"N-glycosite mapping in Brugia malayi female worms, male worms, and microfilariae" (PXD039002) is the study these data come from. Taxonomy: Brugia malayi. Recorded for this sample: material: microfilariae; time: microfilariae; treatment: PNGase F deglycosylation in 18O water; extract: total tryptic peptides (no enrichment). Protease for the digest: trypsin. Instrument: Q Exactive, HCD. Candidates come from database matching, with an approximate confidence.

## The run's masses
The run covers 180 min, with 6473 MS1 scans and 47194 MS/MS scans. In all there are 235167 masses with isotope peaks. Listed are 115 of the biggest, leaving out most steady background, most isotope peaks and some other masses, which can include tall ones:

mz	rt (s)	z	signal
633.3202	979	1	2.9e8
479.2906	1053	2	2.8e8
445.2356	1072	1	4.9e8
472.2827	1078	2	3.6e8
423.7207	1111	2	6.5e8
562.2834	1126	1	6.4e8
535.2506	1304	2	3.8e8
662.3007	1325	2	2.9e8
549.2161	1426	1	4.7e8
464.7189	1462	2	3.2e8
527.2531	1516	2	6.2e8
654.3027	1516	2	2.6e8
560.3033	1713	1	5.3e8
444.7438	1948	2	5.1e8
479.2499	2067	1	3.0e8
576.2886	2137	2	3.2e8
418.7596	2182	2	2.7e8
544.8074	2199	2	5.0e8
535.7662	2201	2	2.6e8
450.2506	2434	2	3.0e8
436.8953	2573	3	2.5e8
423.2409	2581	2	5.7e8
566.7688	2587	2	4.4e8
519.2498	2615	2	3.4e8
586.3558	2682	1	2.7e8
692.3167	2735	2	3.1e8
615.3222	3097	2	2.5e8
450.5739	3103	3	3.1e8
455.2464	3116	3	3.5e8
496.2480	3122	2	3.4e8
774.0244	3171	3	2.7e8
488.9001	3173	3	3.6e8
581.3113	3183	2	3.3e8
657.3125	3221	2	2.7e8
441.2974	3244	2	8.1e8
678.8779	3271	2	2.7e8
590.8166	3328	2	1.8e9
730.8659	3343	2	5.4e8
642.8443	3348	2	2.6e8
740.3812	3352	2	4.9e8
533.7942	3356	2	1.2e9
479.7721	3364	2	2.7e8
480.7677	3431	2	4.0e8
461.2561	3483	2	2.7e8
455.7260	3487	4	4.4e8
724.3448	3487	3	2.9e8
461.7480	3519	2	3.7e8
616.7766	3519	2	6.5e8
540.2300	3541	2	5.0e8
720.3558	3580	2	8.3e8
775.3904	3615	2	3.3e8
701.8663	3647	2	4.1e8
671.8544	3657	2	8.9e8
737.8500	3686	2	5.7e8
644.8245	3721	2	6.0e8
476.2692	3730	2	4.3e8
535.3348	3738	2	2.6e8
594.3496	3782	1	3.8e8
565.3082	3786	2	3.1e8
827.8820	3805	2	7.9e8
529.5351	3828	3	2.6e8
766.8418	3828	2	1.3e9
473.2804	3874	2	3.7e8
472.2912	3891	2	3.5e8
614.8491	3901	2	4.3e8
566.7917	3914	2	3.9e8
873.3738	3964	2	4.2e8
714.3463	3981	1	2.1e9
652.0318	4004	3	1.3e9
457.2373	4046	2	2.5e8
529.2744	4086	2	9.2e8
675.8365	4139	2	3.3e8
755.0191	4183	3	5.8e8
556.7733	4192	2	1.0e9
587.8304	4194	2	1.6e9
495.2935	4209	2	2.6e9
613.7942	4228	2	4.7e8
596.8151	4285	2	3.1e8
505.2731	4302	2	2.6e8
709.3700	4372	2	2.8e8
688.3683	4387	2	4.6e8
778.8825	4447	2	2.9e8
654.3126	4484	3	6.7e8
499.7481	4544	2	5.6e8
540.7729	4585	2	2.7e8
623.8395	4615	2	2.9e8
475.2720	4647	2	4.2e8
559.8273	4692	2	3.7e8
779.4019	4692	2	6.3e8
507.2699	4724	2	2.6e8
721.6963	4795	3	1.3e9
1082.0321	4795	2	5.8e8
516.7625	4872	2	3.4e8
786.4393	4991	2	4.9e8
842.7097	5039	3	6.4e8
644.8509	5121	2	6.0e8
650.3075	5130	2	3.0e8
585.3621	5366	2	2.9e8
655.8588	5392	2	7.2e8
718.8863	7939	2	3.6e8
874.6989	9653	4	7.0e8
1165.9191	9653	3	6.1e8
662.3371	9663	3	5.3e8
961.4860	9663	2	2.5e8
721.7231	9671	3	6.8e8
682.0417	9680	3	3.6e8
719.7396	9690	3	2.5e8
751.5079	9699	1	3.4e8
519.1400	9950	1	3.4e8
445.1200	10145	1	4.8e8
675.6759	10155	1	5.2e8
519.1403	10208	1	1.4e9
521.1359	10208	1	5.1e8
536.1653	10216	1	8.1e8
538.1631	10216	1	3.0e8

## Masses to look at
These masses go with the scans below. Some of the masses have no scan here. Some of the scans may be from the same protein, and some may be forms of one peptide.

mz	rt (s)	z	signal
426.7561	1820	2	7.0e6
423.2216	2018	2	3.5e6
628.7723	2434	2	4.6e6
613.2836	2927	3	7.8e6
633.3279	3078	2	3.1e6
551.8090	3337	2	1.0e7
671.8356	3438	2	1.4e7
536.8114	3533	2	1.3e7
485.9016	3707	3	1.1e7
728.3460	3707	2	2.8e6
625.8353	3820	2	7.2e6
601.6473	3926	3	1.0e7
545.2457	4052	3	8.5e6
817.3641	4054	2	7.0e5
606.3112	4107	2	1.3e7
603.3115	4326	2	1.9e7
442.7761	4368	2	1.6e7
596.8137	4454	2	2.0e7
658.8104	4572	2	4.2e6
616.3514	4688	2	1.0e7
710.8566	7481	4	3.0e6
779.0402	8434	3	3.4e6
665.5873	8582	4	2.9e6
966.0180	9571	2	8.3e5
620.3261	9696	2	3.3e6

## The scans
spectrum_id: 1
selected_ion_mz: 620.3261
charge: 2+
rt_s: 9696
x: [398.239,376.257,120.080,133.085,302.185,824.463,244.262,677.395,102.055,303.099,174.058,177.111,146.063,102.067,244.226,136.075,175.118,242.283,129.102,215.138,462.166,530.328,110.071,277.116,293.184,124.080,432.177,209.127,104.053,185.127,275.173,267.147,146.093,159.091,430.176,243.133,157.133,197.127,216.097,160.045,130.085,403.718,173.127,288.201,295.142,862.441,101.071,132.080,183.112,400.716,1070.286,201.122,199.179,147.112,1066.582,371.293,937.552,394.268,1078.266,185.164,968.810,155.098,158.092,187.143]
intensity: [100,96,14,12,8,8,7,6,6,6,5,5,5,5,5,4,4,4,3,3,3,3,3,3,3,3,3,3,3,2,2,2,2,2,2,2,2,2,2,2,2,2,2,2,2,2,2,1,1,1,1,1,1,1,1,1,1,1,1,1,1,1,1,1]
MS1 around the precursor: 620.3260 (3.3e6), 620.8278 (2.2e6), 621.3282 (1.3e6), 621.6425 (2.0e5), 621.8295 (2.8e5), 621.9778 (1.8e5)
Candidate: (ac)-MELFFEILR (75%)
Protein: Ubiquitin-like domain-containing protein (Bma-elb-1, A0A4E9F7E9), if the peptide is right
Peaks accounted for: 175.118 [y1], 288.201 [y2], 530.328 [y4], 677.395 [y5], 824.463 [y6], 937.552 [y7], 1066.582 [y8], 174.058 [b1], 303.099 [b2], 158.092 [y1-17], 146.063 [a1], 102.055 [immonium E], 104.053 [immonium M], 120.080 [immonium F]

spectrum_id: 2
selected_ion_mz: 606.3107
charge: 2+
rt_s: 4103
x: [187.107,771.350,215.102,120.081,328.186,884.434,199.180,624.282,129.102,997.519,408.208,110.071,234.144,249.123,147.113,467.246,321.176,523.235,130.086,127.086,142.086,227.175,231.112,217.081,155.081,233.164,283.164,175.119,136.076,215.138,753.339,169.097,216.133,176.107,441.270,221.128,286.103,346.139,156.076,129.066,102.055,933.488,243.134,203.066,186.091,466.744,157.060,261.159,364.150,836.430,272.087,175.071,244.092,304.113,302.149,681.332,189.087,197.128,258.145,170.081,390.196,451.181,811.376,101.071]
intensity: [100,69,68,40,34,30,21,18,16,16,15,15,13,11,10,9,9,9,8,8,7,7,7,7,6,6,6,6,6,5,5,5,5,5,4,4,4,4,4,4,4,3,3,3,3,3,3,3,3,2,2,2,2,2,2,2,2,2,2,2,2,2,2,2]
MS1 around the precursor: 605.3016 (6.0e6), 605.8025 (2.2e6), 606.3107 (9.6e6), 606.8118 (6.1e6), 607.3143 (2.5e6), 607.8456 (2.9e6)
Candidate: DVLIFTDSSSK (99%)
Protein: Strictosidine synthase family protein (Bm10670, A0A4E9G1A5)
Peaks accounted for: 147.113 [y1], 234.144 [y2], 321.176 [y3], 408.208 [y4], 523.235 [y5], 624.282 [y6], 771.350 [y7], 884.434 [y8], 997.519 [y9], 215.102 [b2], 328.186 [b3], 441.270 [b4], 129.102 [y1-18], 130.086 [y1-17], 216.133 [y2-18], 390.196 [y4-18], 753.339 [y7-18], 187.107 [a2], 157.060 [int SS-18], 175.071 [int SS], 189.087 [int TD-28], 199.180 [int LI-28], 203.066 [int DS], 217.081 [int TD], 221.128 [int FT-28], 227.175 [int LI], 231.112 [int FT-18], 233.164 [int IF-28], 249.123 [int FT], 261.159 [int IF], 286.103 [int TDS-18], 304.113 [int TDS], 346.139 [int FTD-18], 364.150 [int FTD], 451.181 [int FTDS], 120.081 [immonium F]

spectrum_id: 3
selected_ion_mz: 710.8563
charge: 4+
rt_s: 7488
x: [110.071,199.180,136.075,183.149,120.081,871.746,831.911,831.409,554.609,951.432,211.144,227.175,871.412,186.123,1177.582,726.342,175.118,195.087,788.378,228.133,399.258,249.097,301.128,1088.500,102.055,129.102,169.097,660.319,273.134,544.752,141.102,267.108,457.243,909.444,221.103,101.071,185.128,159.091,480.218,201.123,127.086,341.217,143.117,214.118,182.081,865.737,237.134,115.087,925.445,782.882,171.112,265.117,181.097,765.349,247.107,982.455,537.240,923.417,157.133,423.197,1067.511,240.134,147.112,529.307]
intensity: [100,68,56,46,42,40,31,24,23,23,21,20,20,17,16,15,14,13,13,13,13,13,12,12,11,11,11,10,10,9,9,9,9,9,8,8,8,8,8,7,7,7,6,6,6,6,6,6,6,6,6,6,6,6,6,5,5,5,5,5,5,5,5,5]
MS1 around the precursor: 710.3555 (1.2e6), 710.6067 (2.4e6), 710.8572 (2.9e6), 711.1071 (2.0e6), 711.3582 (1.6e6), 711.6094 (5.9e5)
Candidate: IINVEHGLDGEPIYTVHYQGWNQR picked at isotope +2 (90%)
Protein: Bm6380 (Bma-mrg-1.2, A0A0K0JMY2)
Peaks accounted for: 175.118 [y1], 660.319 [y5], 788.378 [y6], 951.432 [y7], 1088.500 [y8], 544.752 [y8(2+)], 726.342 [y11(2+)], 782.882 [y12(2+)], 831.409 [y13(2+)], 554.609 [y13(3+)], 871.412 [y22(3+)], 227.175 [b2], 341.217 [b3], 1177.582 [b11], 199.180 [a2], 143.117 [int GL-28], 171.112 [int GL], 183.149 [int PI-28], 186.123 [int NV-28], 195.087 [int HG], 201.123 [int TV], 211.144 [int PI], 214.118 [int NV], 228.133 [int IN], 237.134 [int VH], 247.107 [int YT-18], 249.097 [int EH-18], 265.117 [int YT], 267.108 [int EH], 273.134 [int HY-28], 301.128 [int HY], 423.197 [int VEHG], 480.218 [int NVEH], 101.071 [immonium Q], 102.055 [immonium E], 110.071 [immonium H], 136.075 [immonium Y], 159.091 [immonium W], 831.911 [y13(2+) M+1], 871.746 [y22(3+) M+1]

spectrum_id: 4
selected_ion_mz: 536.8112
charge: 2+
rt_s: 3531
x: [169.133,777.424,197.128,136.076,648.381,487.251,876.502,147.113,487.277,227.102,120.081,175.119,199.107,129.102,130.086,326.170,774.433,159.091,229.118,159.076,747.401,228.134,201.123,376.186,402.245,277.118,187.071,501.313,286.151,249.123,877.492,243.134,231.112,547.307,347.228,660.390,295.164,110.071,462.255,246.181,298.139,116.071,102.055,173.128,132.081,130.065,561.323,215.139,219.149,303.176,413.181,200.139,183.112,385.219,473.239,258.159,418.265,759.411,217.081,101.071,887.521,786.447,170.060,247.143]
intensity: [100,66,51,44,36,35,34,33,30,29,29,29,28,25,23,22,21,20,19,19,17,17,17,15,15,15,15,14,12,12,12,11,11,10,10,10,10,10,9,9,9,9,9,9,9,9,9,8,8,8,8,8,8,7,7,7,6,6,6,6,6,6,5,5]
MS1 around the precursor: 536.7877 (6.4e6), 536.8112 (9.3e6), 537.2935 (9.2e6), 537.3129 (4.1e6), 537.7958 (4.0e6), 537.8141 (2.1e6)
Candidate: VPVEFVVQR (99%)
Protein: Mannosyl-oligosaccharide glucosidase (Bm1_40265, A0A5S6PKB8)
Peaks accounted for: 175.119 [y1], 303.176 [y2], 402.245 [y3], 501.313 [y4], 648.381 [y5], 777.424 [y6], 487.277 [y8(2+)], 197.128 [b2], 286.151 [y2-17], 385.219 [y3-17], 759.411 [y6-18], 169.133 [a2], 376.186 [int VEF], 473.239 [int PVEF], 101.071 [immonium Q], 102.055 [immonium E], 120.081 [immonium F]
Looks chimeric with: VPEWVDTVK (2+), giving 147.113 [y1], 246.181 [y2], 326.170 [b3], 347.228 [y3], 462.255 [y4], 561.323 [y5], 747.401 [y6]

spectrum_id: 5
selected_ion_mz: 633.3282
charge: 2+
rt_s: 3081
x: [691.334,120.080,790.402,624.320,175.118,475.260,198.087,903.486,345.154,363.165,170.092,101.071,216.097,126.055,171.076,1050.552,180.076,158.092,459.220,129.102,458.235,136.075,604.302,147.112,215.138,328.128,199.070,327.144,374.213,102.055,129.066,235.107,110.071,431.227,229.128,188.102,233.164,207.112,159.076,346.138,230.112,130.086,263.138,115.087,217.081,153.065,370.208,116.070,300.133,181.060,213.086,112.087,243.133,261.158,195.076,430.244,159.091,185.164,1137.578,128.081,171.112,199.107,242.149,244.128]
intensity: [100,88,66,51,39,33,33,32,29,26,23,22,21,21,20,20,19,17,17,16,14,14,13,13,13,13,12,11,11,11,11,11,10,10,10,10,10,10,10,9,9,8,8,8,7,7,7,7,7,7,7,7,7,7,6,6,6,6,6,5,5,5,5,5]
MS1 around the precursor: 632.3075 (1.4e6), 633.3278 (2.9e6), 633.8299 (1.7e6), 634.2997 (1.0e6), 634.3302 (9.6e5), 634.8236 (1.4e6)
Candidate: QSFLVSETGAAR (99%)
Protein: Strictosidine synthase family protein (Bm10670, A0A4E9G1A5)
Peaks accounted for: 175.118 [y1], 374.213 [y4], 475.260 [y5], 604.302 [y6], 691.334 [y7], 790.402 [y8], 903.486 [y9], 1050.552 [y10], 1137.578 [y11], 216.097 [b2], 363.165 [b3], 158.092 [y1-17], 229.128 [y2-17], 198.087 [b2-18], 199.070 [b2-17], 345.154 [b3-18], 346.138 [b3-17], 458.235 [b4-18], 459.220 [b4-17], 101.071 [a1], 188.102 [a2], 624.320 [parent-18(2+)], 129.066 [int GA], 159.076 [int TG], 207.112 [int SF-28], 217.081 [int SE], 230.112 [int TGA], 233.164 [int FL-28], 235.107 [int SF], 261.158 [int FL], 102.055 [immonium E], 112.087 [immonium R-17], 120.080 [immonium F]

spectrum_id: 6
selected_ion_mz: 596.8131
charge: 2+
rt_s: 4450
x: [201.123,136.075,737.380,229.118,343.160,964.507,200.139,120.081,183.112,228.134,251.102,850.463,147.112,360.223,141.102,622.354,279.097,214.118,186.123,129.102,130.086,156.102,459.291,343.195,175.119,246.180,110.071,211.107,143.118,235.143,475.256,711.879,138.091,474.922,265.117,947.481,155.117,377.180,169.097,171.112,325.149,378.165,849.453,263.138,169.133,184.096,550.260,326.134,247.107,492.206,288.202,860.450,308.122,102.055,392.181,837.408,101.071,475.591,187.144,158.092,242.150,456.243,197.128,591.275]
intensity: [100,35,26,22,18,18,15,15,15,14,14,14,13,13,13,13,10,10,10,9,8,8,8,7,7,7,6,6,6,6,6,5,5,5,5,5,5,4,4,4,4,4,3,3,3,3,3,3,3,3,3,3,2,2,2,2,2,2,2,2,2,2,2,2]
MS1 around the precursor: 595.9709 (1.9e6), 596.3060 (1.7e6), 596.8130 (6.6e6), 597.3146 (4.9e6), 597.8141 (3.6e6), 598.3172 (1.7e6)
Candidate: DLNLDYVNVK (99%)
Protein: Glutathione reductase (Bma-gsr-1, A0A0K0J7H1)
Peaks accounted for: 147.112 [y1], 246.180 [y2], 360.223 [y3], 459.291 [y4], 622.354 [y5], 737.380 [y6], 850.463 [y7], 964.507 [y8], 229.118 [b2], 343.160 [b3], 456.243 [b4], 129.102 [y1-18], 130.086 [y1-17], 343.195 [y3-17], 947.481 [y8-17], 211.107 [b2-18], 325.149 [b3-18], 326.134 [b3-17], 201.123 [a2], 186.123 [int VN-28], 200.139 [int LN-28], 214.118 [int VN], 228.134 [int LN], 235.143 [int YV-28], 251.102 [int DY-28], 263.138 [int YV], 279.097 [int DY], 377.180 [int YVN], 378.165 [int DYV], 392.181 [int LDY], 492.206 [int DYVN], 136.075 [immonium Y]

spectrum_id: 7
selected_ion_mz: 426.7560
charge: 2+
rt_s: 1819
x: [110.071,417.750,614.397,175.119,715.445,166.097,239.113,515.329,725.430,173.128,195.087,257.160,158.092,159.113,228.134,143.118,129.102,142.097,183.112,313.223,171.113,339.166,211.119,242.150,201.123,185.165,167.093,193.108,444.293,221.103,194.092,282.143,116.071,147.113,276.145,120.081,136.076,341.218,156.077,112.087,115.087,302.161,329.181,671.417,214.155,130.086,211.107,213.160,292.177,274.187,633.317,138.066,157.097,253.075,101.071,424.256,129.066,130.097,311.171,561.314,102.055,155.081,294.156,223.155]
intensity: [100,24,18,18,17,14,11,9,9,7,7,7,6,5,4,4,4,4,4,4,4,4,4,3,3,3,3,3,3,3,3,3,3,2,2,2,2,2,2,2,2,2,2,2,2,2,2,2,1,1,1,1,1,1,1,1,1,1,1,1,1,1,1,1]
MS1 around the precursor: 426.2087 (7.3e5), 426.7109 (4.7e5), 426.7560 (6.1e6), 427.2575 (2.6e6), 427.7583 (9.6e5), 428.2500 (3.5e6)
Candidate: HTVAGIVR (99%)
Protein: Bm6380 (Bma-mrg-1.2, A0A0K0JMY2)
Peaks accounted for: 175.119 [y1], 274.187 [y2], 444.293 [y4], 515.329 [y5], 614.397 [y6], 715.445 [y7], 239.113 [b2], 158.092 [y1-17], 257.160 [y2-17], 221.103 [b2-18], 561.314 [b6-18], 211.119 [a2], 417.750 [parent-18(2+)], 101.071 [int AG-28], 129.066 [int AG], 143.118 [int VA-28], 171.113 [int VA], 173.128 [int TV-28], 183.112 [int TV-18], 185.165 [int IV-28], 201.123 [int TV], 213.160 [int IV], 228.134 [int VAG], 242.150 [int AGI], 329.181 [int TVAG], 341.218 [int VAGI], 110.071 [immonium H], 112.087 [immonium R-17]

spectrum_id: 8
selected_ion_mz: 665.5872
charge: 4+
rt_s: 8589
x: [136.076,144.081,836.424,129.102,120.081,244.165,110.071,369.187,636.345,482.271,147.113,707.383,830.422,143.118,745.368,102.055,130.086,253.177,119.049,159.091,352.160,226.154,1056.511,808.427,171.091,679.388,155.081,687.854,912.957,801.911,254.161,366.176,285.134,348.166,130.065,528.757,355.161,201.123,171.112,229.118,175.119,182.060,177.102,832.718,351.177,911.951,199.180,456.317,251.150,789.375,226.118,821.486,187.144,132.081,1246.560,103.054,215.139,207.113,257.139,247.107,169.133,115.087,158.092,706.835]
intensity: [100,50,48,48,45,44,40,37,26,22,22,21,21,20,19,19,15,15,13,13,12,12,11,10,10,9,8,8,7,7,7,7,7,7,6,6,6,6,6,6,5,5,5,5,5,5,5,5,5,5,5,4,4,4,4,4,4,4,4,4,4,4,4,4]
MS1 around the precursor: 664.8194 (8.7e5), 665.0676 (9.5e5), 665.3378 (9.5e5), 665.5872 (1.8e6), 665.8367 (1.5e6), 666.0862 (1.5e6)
Candidate: RPDIPGAEYGIDSDGFFHLDVLPK picked at isotope +1 (99%)
Protein: Glutathione reductase (Bma-gsr-1, A0A0K0J7H1)
Peaks accounted for: 147.113 [y1], 244.165 [y2], 456.317 [y4], 821.486 [y7], 687.854 [y12(2+)], 745.368 [y13(2+)], 801.911 [y14(2+)], 830.422 [y15(2+)], 911.951 [y16(2+)], 254.161 [b2], 369.187 [b3], 482.271 [b4], 636.345 [b6], 707.383 [b7], 836.424 [b8], 1056.511 [b10], 528.757 [b10(2+)], 129.102 [y1-18], 130.086 [y1-17], 226.154 [y2-18], 351.177 [b3-18], 352.160 [b3-17], 679.388 [a7], 808.427 [a8], 143.118 [int GI-28], 155.081 [int PG], 171.112 [int GI], 201.123 [int DI-28], 226.118 [int PGA], 229.118 [int DI], 251.150 [int HL], 257.139 [int FH-28], 285.134 [int FH], 355.161 [int PGAE], 366.176 [int HLD], 102.055 [immonium E], 110.071 [immonium H], 120.081 [immonium F], 136.076 [immonium Y]

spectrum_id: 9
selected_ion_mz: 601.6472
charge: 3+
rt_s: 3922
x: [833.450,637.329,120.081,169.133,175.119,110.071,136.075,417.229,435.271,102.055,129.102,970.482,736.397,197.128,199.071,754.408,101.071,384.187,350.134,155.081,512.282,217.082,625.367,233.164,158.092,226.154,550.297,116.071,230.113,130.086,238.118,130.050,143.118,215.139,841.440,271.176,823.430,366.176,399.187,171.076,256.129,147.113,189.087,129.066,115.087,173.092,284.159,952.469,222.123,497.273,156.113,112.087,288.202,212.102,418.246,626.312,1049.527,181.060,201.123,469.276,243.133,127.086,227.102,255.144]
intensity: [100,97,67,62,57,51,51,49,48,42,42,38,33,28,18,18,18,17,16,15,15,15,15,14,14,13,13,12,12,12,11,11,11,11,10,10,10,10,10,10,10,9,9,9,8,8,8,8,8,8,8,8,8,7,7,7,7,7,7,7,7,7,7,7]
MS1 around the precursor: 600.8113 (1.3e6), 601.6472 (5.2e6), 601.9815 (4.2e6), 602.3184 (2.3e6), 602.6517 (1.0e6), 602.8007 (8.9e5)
Candidate: KPGTQLESEPVSDFIR (99%)
Protein: Bm6380 (Bma-mrg-1.2, A0A0K0JMY2)
Peaks accounted for: 175.119 [y1], 288.202 [y2], 435.271 [y3], 550.297 [y4], 637.329 [y5], 736.397 [y6], 833.450 [y7], 417.229 [y7(2+)], 1049.527 [y9], 226.154 [b2], 512.282 [b5], 625.367 [b6], 754.408 [b7], 841.440 [b8], 970.482 [b9], 158.092 [y1-17], 271.176 [y2-17], 418.246 [y3-17], 823.430 [b8-18], 952.469 [b9-18], 127.086 [int PG-28], 155.081 [int PG], 169.133 [int PV-28], 189.087 [int ES-28], 197.128 [int PV], 199.071 [int ES-18], 212.102 [int TQ-18], 215.139 [int LE-28], 217.082 [int ES], 227.102 [int EP], 230.113 [int TQ], 238.118 [int PGT-18], 243.133 [int LE], 256.129 [int PGT], 284.159 [int PVS], 350.134 [int SDF], 384.187 [int PGTQ], 399.187 [int PVSD], 497.273 [int PGTQL], 626.312 [int PGTQLE], 101.071 [immonium Q], 102.055 [immonium E], 112.087 [immonium R-17], 120.081 [immonium F]

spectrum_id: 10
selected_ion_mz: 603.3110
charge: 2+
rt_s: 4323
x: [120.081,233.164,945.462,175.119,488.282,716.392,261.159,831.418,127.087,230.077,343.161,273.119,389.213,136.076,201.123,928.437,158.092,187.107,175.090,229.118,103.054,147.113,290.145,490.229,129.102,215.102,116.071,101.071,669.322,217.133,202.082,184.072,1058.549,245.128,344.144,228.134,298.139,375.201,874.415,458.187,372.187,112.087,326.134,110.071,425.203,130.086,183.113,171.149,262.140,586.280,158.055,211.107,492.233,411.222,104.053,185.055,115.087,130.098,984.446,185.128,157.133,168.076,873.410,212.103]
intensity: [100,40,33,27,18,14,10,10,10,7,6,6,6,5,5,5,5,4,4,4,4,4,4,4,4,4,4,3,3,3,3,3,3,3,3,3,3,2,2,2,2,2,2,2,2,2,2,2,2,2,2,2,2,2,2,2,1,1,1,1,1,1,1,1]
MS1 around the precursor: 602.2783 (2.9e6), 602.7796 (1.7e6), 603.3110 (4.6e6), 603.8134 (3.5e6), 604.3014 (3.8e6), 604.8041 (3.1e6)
Candidate: FLNDIDVVDR (99%)
Protein: Strictosidine synthase family protein (Bm10670, A0A4E9G1A5)
Peaks accounted for: 175.119 [y1], 290.145 [y2], 389.213 [y3], 488.282 [y4], 716.392 [y6], 831.418 [y7], 945.462 [y8], 1058.549 [y9], 261.159 [b2], 375.201 [b3], 490.229 [b4], 158.092 [y1-17], 273.119 [y2-17], 372.187 [y3-17], 928.437 [y8-17], 586.280 [b5-17], 233.164 [a2], 187.107 [int DV-28], 201.123 [int DI-28], 202.082 [int ND-28], 215.102 [int DV], 228.134 [int LN], 229.118 [int DI], 230.077 [int ND], 343.161 [int LND], 344.144 [int DID], 458.187 [int NDID], 112.087 [immonium R-17], 120.081 [immonium F]

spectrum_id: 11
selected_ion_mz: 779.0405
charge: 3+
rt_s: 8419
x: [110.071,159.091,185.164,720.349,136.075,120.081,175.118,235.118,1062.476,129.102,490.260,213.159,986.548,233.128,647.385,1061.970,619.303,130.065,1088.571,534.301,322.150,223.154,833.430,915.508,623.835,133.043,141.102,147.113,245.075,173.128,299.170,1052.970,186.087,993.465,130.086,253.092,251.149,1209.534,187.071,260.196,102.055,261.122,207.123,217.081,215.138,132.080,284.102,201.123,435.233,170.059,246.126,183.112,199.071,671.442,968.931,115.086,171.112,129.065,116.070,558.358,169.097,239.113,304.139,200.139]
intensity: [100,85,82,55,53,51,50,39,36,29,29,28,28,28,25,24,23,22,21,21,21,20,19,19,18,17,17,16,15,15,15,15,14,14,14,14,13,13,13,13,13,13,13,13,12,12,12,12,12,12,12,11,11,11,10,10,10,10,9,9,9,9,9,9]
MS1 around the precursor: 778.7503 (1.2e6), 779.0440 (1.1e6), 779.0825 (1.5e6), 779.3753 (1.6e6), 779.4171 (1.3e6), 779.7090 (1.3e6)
Candidate: VLWNFDHTLSEC(cam)LTESIDR (99%)
Protein: Glutathione reductase (Bma-gsr-1, A0A0K0J7H1)
Peaks accounted for: 175.118 [y1], 490.260 [y4], 619.303 [y5], 720.349 [y6], 833.430 [y7], 993.465 [y8], 1209.534 [y10], 968.931 [y16(2+)], 1061.970 [y17(2+)], 213.159 [b2], 1052.970 [y17-18(2+)], 185.164 [a2], 173.128 [int LS-28], 183.112 [int LS-18], 199.071 [int SE-18], 201.123 [int LS], 215.138 [int TL], 217.081 [int SE], 239.113 [int HT], 253.092 [int DH], 102.055 [immonium E], 110.071 [immonium H], 120.081 [immonium F], 133.043 [immonium C(cam)], 159.091 [immonium W], 1062.476 [y17(2+) M+1]
Looks chimeric with: VISPHIPTENPYADEIANLLK (3+), giving 147.113 [y1], 260.196 [y2], 534.301 [b5], 558.358 [y5], 647.385 [b6], 671.442 [y6], 915.508 [y8], 986.548 [y9], 1088.571 [b10]

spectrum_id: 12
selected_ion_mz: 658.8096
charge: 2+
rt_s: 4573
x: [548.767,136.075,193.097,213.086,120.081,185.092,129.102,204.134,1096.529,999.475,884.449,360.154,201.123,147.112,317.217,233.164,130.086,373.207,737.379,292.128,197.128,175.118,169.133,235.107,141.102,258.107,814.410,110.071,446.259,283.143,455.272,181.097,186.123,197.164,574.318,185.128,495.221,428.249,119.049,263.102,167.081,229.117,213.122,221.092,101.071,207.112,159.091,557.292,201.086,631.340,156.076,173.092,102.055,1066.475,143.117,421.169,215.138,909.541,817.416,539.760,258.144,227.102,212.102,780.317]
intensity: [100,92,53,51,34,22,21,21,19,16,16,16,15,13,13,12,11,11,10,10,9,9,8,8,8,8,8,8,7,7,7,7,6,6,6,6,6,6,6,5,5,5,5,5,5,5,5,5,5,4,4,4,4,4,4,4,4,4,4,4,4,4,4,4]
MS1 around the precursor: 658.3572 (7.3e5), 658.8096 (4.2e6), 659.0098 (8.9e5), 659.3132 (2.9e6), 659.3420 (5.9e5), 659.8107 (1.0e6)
Candidate: GYPDFYQELGK (99%)
Protein: Mannosyl-oligosaccharide glucosidase (Bm1_40265, A0A5S6PKB8)
Peaks accounted for: 147.112 [y1], 204.134 [y2], 317.217 [y3], 446.259 [y4], 574.318 [y5], 737.379 [y6], 884.449 [y7], 999.475 [y8], 1096.529 [y9], 548.767 [y9(2+)], 221.092 [b2], 129.102 [y1-18], 130.086 [y1-17], 186.123 [y2-18], 428.249 [y4-18], 557.292 [y5-17], 539.760 [y9-18(2+)], 193.097 [a2], 185.092 [int PD-28], 213.086 [int PD], 235.107 [int DF-28], 258.107 [int QE], 263.102 [int DF], 292.128 [int YQ], 360.154 [int PDF], 421.169 [int YQE], 780.317 [int PDFYQE], 101.071 [immonium Q], 102.055 [immonium E], 120.081 [immonium F], 136.075 [immonium Y]

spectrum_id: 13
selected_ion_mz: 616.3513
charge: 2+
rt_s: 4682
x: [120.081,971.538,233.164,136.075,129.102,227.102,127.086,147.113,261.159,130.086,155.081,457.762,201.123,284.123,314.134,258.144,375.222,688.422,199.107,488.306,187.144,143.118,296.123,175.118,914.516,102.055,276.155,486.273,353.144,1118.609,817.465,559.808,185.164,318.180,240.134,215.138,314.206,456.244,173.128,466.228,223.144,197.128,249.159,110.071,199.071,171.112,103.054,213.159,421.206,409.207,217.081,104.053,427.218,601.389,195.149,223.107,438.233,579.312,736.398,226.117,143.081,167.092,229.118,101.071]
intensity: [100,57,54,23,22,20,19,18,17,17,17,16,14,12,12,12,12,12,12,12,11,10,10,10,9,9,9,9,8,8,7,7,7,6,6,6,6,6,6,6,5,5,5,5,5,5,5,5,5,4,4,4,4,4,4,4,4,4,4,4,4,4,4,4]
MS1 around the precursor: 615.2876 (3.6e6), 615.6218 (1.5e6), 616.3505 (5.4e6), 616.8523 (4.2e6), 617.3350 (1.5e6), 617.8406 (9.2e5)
Candidate: IFGPESIIVEK (99%)
Protein: Strictosidine synthase family protein (Bm10670, A0A4E9G1A5)
Peaks accounted for: 147.113 [y1], 276.155 [y2], 375.222 [y3], 488.306 [y4], 601.389 [y5], 688.422 [y6], 817.465 [y7], 914.516 [y8], 457.762 [y8(2+)], 971.538 [y9], 486.273 [y9(2+)], 1118.609 [y10], 559.808 [y10(2+)], 261.159 [b2], 318.180 [b3], 129.102 [y1-18], 130.086 [y1-17], 258.144 [y2-18], 233.164 [a2], 127.086 [int GP-28], 155.081 [int GP], 173.128 [int SI-28], 185.164 [int IV-28], 199.071 [int ES-18], 199.107 [int PE-28], 201.123 [int SI], 213.159 [int IV], 217.081 [int ES], 227.102 [int PE], 229.118 [int VE], 284.123 [int GPE], 296.123 [int PES-18], 314.134 [int PES], 314.206 [int SII], 427.218 [int PESI], 102.055 [immonium E], 120.081 [immonium F]

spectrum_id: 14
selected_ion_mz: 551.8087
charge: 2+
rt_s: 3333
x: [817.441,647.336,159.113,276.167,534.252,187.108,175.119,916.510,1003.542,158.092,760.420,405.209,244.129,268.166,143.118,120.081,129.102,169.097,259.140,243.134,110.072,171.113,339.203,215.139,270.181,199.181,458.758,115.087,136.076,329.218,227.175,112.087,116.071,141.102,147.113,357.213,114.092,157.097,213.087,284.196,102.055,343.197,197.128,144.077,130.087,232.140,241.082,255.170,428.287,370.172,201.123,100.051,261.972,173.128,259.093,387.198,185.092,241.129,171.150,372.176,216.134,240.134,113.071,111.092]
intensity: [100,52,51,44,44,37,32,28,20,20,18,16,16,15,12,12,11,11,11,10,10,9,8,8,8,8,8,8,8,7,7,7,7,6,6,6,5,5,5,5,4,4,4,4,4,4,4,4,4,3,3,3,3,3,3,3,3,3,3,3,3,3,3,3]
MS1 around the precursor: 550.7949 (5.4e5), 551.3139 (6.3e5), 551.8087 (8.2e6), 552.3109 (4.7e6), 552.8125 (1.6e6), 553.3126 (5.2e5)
Candidate: VSVGLIEETR (99%)
Protein: Glutathione reductase (Bma-gsr-1, A0A0K0J7H1)
Peaks accounted for: 175.119 [y1], 276.167 [y2], 405.209 [y3], 534.252 [y4], 647.336 [y5], 760.420 [y6], 817.441 [y7], 916.510 [y8], 458.758 [y8(2+)], 1003.542 [y9], 187.108 [b2], 343.197 [b4], 158.092 [y1-17], 259.140 [y2-17], 387.198 [y3-18], 169.097 [b2-18], 268.166 [b3-18], 159.113 [a2], 129.102 [int VG-28], 143.118 [int GL-28], 157.097 [int VG], 171.113 [int GL], 199.181 [int LI-28], 215.139 [int IE-28], 227.175 [int LI], 241.082 [int EE-18], 243.134 [int IE], 244.129 [int SVG], 259.093 [int EE], 270.181 [int VGL], 284.196 [int GLI], 357.213 [int SVGL], 372.176 [int IEE], 102.055 [immonium E], 112.087 [immonium R-17]

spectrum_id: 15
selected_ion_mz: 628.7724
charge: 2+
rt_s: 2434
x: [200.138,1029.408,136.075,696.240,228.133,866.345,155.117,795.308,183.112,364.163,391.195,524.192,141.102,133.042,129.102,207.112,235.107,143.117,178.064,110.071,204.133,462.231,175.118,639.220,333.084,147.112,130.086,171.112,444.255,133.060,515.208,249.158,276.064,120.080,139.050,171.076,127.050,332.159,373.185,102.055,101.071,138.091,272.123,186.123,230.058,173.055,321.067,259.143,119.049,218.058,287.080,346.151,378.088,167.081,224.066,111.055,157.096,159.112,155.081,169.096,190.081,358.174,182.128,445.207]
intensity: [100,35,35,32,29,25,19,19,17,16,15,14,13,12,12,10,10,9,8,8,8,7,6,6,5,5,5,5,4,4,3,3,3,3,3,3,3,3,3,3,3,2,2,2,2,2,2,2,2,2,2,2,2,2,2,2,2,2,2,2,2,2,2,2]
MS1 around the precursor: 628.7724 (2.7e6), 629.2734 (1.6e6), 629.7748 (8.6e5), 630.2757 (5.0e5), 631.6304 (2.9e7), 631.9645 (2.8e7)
Candidate: NIYAVGDC(cam)C(cam)GK (99%)
Protein: Glutathione reductase (Bma-gsr-1, A0A0K0J7H1)
Peaks accounted for: 147.112 [y1], 204.133 [y2], 364.163 [y3], 524.192 [y4], 639.220 [y5], 696.240 [y6], 795.308 [y7], 866.345 [y8], 1029.408 [y9], 515.208 [y9(2+)], 228.133 [b2], 391.195 [b3], 462.231 [b4], 129.102 [y1-18], 130.086 [y1-17], 186.123 [y2-18], 346.151 [y3-18], 373.185 [b3-18], 445.207 [b4-17], 200.138 [a2], 143.117 [int AV-28], 157.096 [int VG], 171.112 [int AV], 173.055 [int GD], 207.112 [int YA-28], 218.058 [int C(cam)G], 235.107 [int YA], 272.123 [int VGD], 276.064 [int DC(cam)], 321.067 [int C(cam)C(cam)], 333.084 [int GDC(cam)], 378.088 [int C(cam)C(cam)G], 133.042 [immonium C(cam)], 136.075 [immonium Y]

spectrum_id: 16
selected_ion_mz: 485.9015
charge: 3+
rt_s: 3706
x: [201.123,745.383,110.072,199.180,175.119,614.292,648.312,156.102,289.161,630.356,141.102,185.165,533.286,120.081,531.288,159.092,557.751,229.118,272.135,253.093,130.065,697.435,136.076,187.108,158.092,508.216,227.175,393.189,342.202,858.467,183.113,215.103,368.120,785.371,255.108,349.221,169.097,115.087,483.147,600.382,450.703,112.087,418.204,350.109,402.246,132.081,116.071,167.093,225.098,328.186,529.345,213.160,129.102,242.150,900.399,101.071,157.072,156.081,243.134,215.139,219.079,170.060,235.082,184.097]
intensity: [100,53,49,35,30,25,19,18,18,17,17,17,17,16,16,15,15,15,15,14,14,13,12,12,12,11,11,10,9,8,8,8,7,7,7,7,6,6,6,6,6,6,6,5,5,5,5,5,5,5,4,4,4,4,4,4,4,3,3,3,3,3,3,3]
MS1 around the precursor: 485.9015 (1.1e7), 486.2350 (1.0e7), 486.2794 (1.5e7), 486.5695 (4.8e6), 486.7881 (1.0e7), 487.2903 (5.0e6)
Candidate: DILVDDHDMINR (99%)
Protein: Bm6380 (Bma-mrg-1.2, A0A0K0JMY2)
Peaks accounted for: 175.119 [y1], 289.161 [y2], 402.246 [y3], 533.286 [y4], 648.312 [y5], 785.371 [y6], 393.189 [y6(2+)], 900.399 [y7], 450.703 [y7(2+)], 508.216 [y8(2+)], 557.751 [y9(2+)], 614.292 [y10(2+)], 229.118 [b2], 342.202 [b3], 158.092 [y1-17], 272.135 [y2-17], 201.123 [a2], 185.165 [int LV-28], 187.108 [int VD-28], 199.180 [int IL-28], 213.160 [int LV], 215.103 [int VD], 225.098 [int DH-28], 227.175 [int IL], 253.093 [int DH], 328.186 [int LVD], 368.120 [int DDH], 483.147 [int DDHD], 110.072 [immonium H], 112.087 [immonium R-17]

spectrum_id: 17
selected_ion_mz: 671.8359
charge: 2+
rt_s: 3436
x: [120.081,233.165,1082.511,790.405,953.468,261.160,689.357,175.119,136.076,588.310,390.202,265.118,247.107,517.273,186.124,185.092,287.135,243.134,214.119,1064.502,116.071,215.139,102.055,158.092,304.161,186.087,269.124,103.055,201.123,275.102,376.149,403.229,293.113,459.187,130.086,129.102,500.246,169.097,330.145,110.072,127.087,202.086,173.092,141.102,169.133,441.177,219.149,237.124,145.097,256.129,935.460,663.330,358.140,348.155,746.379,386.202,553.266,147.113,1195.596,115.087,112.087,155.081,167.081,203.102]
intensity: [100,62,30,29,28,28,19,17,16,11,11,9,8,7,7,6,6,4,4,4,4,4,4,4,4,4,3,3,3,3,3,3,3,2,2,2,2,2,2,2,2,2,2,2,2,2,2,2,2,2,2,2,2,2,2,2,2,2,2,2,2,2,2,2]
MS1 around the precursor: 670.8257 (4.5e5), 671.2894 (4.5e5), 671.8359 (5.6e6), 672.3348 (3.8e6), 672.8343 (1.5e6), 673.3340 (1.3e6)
Candidate: FLEYTTANVER (99%)
Protein: Bm6380 (Bma-mrg-1.2, A0A0K0JMY2)
Peaks accounted for: 175.119 [y1], 304.161 [y2], 403.229 [y3], 517.273 [y4], 588.310 [y5], 689.357 [y6], 790.405 [y7], 953.468 [y8], 1082.511 [y9], 1195.596 [y10], 261.160 [b2], 390.202 [b3], 553.266 [b4], 158.092 [y1-17], 287.135 [y2-17], 386.202 [y3-17], 500.246 [y4-17], 935.460 [y8-18], 1064.502 [y9-18], 233.165 [a2], 145.097 [int TA-28], 155.081 [int TA-18], 173.092 [int TA], 185.092 [int TT-18], 186.087 [int AN], 186.124 [int NV-28], 203.102 [int TT], 214.119 [int NV], 215.139 [int LE-28], 237.124 [int YT-28], 243.134 [int LE], 247.107 [int YT-18], 265.118 [int YT], 275.102 [int EY-18], 293.113 [int EY], 102.055 [immonium E], 112.087 [immonium R-17], 120.081 [immonium F], 136.076 [immonium Y]

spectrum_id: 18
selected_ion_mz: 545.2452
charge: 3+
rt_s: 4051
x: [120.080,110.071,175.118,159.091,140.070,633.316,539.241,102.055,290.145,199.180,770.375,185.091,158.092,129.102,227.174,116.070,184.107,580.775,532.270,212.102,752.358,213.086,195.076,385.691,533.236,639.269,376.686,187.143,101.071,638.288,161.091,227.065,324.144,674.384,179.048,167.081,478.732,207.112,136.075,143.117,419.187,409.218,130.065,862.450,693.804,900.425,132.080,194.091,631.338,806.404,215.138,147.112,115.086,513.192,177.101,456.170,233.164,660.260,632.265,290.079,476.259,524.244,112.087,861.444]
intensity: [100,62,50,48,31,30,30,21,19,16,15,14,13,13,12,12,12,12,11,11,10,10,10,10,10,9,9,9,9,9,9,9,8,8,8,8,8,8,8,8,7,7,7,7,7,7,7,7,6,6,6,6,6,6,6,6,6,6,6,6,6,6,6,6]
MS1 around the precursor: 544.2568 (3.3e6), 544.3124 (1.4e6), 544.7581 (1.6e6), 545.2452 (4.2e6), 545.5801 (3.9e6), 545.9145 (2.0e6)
Candidate: QTEDGFWHTIEDR (99%)
Protein: Ubiquitin-like domain-containing protein (Bma-elb-1, A0A4E9F7E9)
Peaks accounted for: 175.118 [y1], 290.145 [y2], 419.187 [y3], 532.270 [y4], 633.316 [y5], 770.375 [y6], 385.691 [y6(2+)], 478.732 [y7(2+)], 580.775 [y9(2+)], 638.288 [y10(2+)], 158.092 [y1-17], 752.358 [y6-18], 376.686 [y6-18(2+)], 693.804 [y11-18(2+)], 212.102 [b2-18], 213.086 [b2-17], 456.170 [b4-18], 513.192 [b5-18], 660.260 [b6-18], 101.071 [a1], 539.241 [parent-18(3+)], 187.143 [int TI-28], 215.138 [int TI], 324.144 [int WH], 102.055 [immonium E], 110.071 [immonium H], 112.087 [immonium R-17], 120.080 [immonium F], 159.091 [immonium W]

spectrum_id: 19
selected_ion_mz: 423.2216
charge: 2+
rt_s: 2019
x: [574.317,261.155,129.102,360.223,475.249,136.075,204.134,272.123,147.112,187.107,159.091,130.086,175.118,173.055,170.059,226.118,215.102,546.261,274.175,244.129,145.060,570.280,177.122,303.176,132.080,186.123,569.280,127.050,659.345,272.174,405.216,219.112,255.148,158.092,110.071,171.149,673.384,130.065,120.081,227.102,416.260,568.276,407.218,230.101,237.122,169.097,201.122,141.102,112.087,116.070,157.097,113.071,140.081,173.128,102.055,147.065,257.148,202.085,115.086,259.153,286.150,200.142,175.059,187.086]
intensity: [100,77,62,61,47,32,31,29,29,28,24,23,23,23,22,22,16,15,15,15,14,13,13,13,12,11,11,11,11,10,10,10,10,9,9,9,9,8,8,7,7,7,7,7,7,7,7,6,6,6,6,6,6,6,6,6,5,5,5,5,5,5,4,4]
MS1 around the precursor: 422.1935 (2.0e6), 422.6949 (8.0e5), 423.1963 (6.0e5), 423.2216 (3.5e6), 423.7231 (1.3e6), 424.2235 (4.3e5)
Candidate: DGVVDVGGK (99%)
Protein: Glutathione reductase (Bma-gsr-1, A0A0K0J7H1)
Peaks accounted for: 147.112 [y1], 204.134 [y2], 261.155 [y3], 360.223 [y4], 475.249 [y5], 574.317 [y6], 673.384 [y7], 173.055 [b2], 272.123 [b3], 129.102 [y1-18], 130.086 [y1-17], 186.123 [y2-18], 187.107 [y2-17], 145.060 [a2], 244.129 [a3], 157.097 [int GV], 215.102 [int VD]

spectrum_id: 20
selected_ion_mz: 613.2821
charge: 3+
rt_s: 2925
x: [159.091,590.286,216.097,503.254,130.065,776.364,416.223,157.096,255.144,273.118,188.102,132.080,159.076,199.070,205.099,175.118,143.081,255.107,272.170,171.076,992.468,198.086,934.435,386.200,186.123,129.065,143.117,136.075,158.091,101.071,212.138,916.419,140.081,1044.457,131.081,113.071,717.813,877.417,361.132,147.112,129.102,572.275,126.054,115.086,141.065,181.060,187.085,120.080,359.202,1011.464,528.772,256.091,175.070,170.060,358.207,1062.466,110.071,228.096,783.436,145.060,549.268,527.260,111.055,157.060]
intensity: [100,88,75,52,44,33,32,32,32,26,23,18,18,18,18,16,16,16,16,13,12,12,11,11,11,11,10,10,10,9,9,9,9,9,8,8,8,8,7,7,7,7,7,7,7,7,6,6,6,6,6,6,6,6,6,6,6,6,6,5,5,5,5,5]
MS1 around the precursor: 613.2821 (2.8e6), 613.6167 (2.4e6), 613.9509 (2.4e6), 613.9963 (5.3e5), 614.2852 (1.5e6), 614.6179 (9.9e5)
Candidate: no confident match

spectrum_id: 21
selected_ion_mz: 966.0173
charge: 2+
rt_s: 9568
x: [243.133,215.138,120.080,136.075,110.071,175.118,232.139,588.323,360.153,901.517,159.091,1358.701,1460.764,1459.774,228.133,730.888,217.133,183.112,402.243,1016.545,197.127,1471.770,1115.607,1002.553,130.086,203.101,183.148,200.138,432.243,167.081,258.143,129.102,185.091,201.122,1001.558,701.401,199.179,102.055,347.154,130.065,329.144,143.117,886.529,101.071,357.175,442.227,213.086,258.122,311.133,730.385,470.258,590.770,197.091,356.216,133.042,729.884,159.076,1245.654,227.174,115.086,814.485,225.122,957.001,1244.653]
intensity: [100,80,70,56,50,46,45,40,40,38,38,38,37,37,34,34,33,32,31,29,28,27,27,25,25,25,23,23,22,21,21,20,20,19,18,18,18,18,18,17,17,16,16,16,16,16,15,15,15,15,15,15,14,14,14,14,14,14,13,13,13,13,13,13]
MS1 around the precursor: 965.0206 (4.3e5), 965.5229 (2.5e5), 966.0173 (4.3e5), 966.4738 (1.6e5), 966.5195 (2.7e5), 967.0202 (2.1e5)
Candidate: TTSGIINEVDSLIWAVGR (99%)
Protein: Glutathione reductase (Bma-gsr-1, A0A0K0J7H1)
Peaks accounted for: 175.118 [y1], 232.139 [y2], 402.243 [y4], 588.323 [y5], 701.401 [y6], 814.485 [y7], 901.517 [y8], 1016.545 [y9], 1115.607 [y10], 1244.653 [y11], 1358.701 [y12], 1471.770 [y13], 203.101 [b2], 347.154 [b4], 185.091 [b2-18], 329.144 [b4-18], 442.227 [b5-18], 957.001 [parent-18(2+)], 228.133 [int AVG], 258.143 [int SGI], 357.175 [int INE], 470.258 [int IINE], 102.055 [immonium E], 159.091 [immonium W], 1245.654 [y11 M+1]

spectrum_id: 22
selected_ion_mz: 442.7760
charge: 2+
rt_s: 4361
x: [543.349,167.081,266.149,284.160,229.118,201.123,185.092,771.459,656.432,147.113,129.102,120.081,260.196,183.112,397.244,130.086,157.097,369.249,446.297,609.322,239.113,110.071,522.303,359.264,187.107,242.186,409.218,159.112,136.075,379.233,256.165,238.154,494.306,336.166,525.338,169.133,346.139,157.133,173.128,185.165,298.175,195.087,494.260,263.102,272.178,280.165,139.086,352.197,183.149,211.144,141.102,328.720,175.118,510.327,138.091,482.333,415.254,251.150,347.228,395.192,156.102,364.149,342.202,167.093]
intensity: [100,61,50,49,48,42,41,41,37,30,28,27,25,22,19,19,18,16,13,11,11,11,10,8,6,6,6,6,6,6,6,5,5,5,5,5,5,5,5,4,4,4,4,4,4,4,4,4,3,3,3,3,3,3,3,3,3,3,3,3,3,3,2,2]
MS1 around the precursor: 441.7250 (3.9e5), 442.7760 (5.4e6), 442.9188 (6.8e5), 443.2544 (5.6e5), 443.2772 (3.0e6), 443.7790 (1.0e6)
Candidate: IDIPSVLK (99%)
Protein: Bm6380 (Bma-mrg-1.2, A0A0K0JMY2)
Peaks accounted for: 147.113 [y1], 260.196 [y2], 359.264 [y3], 446.297 [y4], 543.349 [y5], 272.178 [y5(2+)], 656.432 [y6], 328.720 [y6(2+)], 771.459 [y7], 229.118 [b2], 342.202 [b3], 129.102 [y1-18], 130.086 [y1-17], 242.186 [y2-18], 525.338 [y5-18], 201.123 [a2], 157.097 [int PS-28], 159.112 [int SV-28], 167.081 [int PS-18], 183.149 [int IP-28], 185.092 [int PS], 187.107 [int SV], 211.144 [int IP], 266.149 [int PSV-18], 280.165 [int IPS-18], 284.160 [int PSV], 298.175 [int IPS], 397.244 [int IPSV]

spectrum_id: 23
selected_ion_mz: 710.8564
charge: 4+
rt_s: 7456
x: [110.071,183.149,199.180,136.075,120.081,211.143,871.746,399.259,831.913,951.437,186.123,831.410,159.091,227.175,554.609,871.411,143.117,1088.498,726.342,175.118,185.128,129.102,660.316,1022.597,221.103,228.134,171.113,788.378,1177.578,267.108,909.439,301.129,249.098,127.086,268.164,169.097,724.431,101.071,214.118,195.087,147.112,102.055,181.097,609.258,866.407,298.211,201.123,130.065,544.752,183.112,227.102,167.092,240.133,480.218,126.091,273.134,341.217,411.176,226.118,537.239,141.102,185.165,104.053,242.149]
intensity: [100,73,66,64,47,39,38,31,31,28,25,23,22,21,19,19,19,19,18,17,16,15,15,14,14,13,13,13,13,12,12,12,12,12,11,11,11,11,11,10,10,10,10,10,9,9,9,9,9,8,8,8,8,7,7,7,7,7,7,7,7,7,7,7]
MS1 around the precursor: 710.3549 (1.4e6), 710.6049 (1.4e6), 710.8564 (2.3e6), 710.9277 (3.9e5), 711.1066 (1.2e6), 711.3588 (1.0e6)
Candidate: IINVEHGLDGEPIYTVHYQGWNQR picked at isotope +2 (90%)
Protein: Bm6380 (Bma-mrg-1.2, A0A0K0JMY2)
Peaks accounted for: 175.118 [y1], 660.316 [y5], 788.378 [y6], 951.437 [y7], 1088.498 [y8], 544.752 [y8(2+)], 726.342 [y11(2+)], 831.410 [y13(2+)], 554.609 [y13(3+)], 871.411 [y22(3+)], 227.175 [b2], 341.217 [b3], 1177.578 [b11], 199.180 [a2], 143.117 [int GL-28], 167.092 [int HG-28], 171.113 [int GL], 183.112 [int TV-18], 183.149 [int PI-28], 186.123 [int NV-28], 195.087 [int HG], 201.123 [int TV], 211.143 [int PI], 214.118 [int NV], 227.102 [int EP], 228.134 [int IN], 249.098 [int EH-18], 267.108 [int EH], 273.134 [int HY-28], 301.129 [int HY], 480.218 [int NVEH], 101.071 [immonium Q], 102.055 [immonium E], 110.071 [immonium H], 136.075 [immonium Y], 159.091 [immonium W], 831.913 [y13(2+) M+1], 871.746 [y22(3+) M+1]

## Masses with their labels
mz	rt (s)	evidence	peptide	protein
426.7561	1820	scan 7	HTVAGIVR	Bma-mrg-1.2
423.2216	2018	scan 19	DGVVDVGGK	Bma-gsr-1
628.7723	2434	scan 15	NIYAVGDC(cam)C(cam)GK	Bma-gsr-1
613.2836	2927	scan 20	unassigned	-
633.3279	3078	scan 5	QSFLVSETGAAR	Strictosidine synthase family protein (A0A4E9G1A5)
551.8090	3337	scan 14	VSVGLIEETR	Bma-gsr-1
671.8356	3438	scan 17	FLEYTTANVER	Bma-mrg-1.2
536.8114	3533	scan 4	VPVEFVVQR	Mannosyl-oligosaccharide glucosidase (A0A5S6PKB8)
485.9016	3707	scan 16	DILVDDHDMINR	Bma-mrg-1.2
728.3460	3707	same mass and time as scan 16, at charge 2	DILVDDHDMINR	Bma-mrg-1.2
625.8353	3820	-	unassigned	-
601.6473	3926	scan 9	KPGTQLESEPVSDFIR	Bma-mrg-1.2
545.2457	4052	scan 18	QTEDGFWHTIEDR	Bma-elb-1
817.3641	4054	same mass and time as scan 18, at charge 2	QTEDGFWHTIEDR	Bma-elb-1
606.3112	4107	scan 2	DVLIFTDSSSK	Strictosidine synthase family protein (A0A4E9G1A5)
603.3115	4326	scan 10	FLNDIDVVDR	Strictosidine synthase family protein (A0A4E9G1A5)
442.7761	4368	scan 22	IDIPSVLK	Bma-mrg-1.2
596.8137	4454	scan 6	DLNLDYVNVK	Bma-gsr-1
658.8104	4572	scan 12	GYPDFYQELGK	Mannosyl-oligosaccharide glucosidase (A0A5S6PKB8)
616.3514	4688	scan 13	IFGPESIIVEK	Strictosidine synthase family protein (A0A4E9G1A5)
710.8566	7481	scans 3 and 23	IINVEHGLDGEPIYTVHYQGWNQR picked at isotope +2	Bma-mrg-1.2
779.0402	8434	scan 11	VLWNFDHTLSEC(cam)LTESIDR	Bma-gsr-1
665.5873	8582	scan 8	RPDIPGAEYGIDSDGFFHLDVLPK picked at isotope +1	Bma-gsr-1
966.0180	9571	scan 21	TTSGIINEVDSLIWAVGR	Bma-gsr-1
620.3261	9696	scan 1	(ac)-MELFFEILR (uncertain)	Bma-elb-1, if the peptide is right

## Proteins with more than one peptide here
- Scans 2, 5, 10 and 13: 4 peptides of Strictosidine synthase family protein (Bm10670, A0A4E9G1A5). These scans cover residues 61-71, 165-185 and 234-245 of its 387 residues.
- Scans 3, 7, 9, 16, 17, 22 and 23: 6 peptides of Bm6380 (Bma-mrg-1.2, A0A0K0JMY2). These scans cover residues 44-67, 81-91, 156-171, 177-196 and 207-214 of its 389 residues.
- Scans 4 and 12: 2 peptides of Mannosyl-oligosaccharide glucosidase (Bm1_40265, A0A5S6PKB8). These scans cover residues 335-345 and 444-452 of its 795 residues.
- Scans 6, 8, 11, 14, 15, 19 and 21: 7 peptides of Glutathione reductase (Bma-gsr-1, A0A0K0J7H1). These scans cover residues 84-93, 175-183, 200-223, 257-275, 301-318, 324-333 and 352-362 of its 510 residues.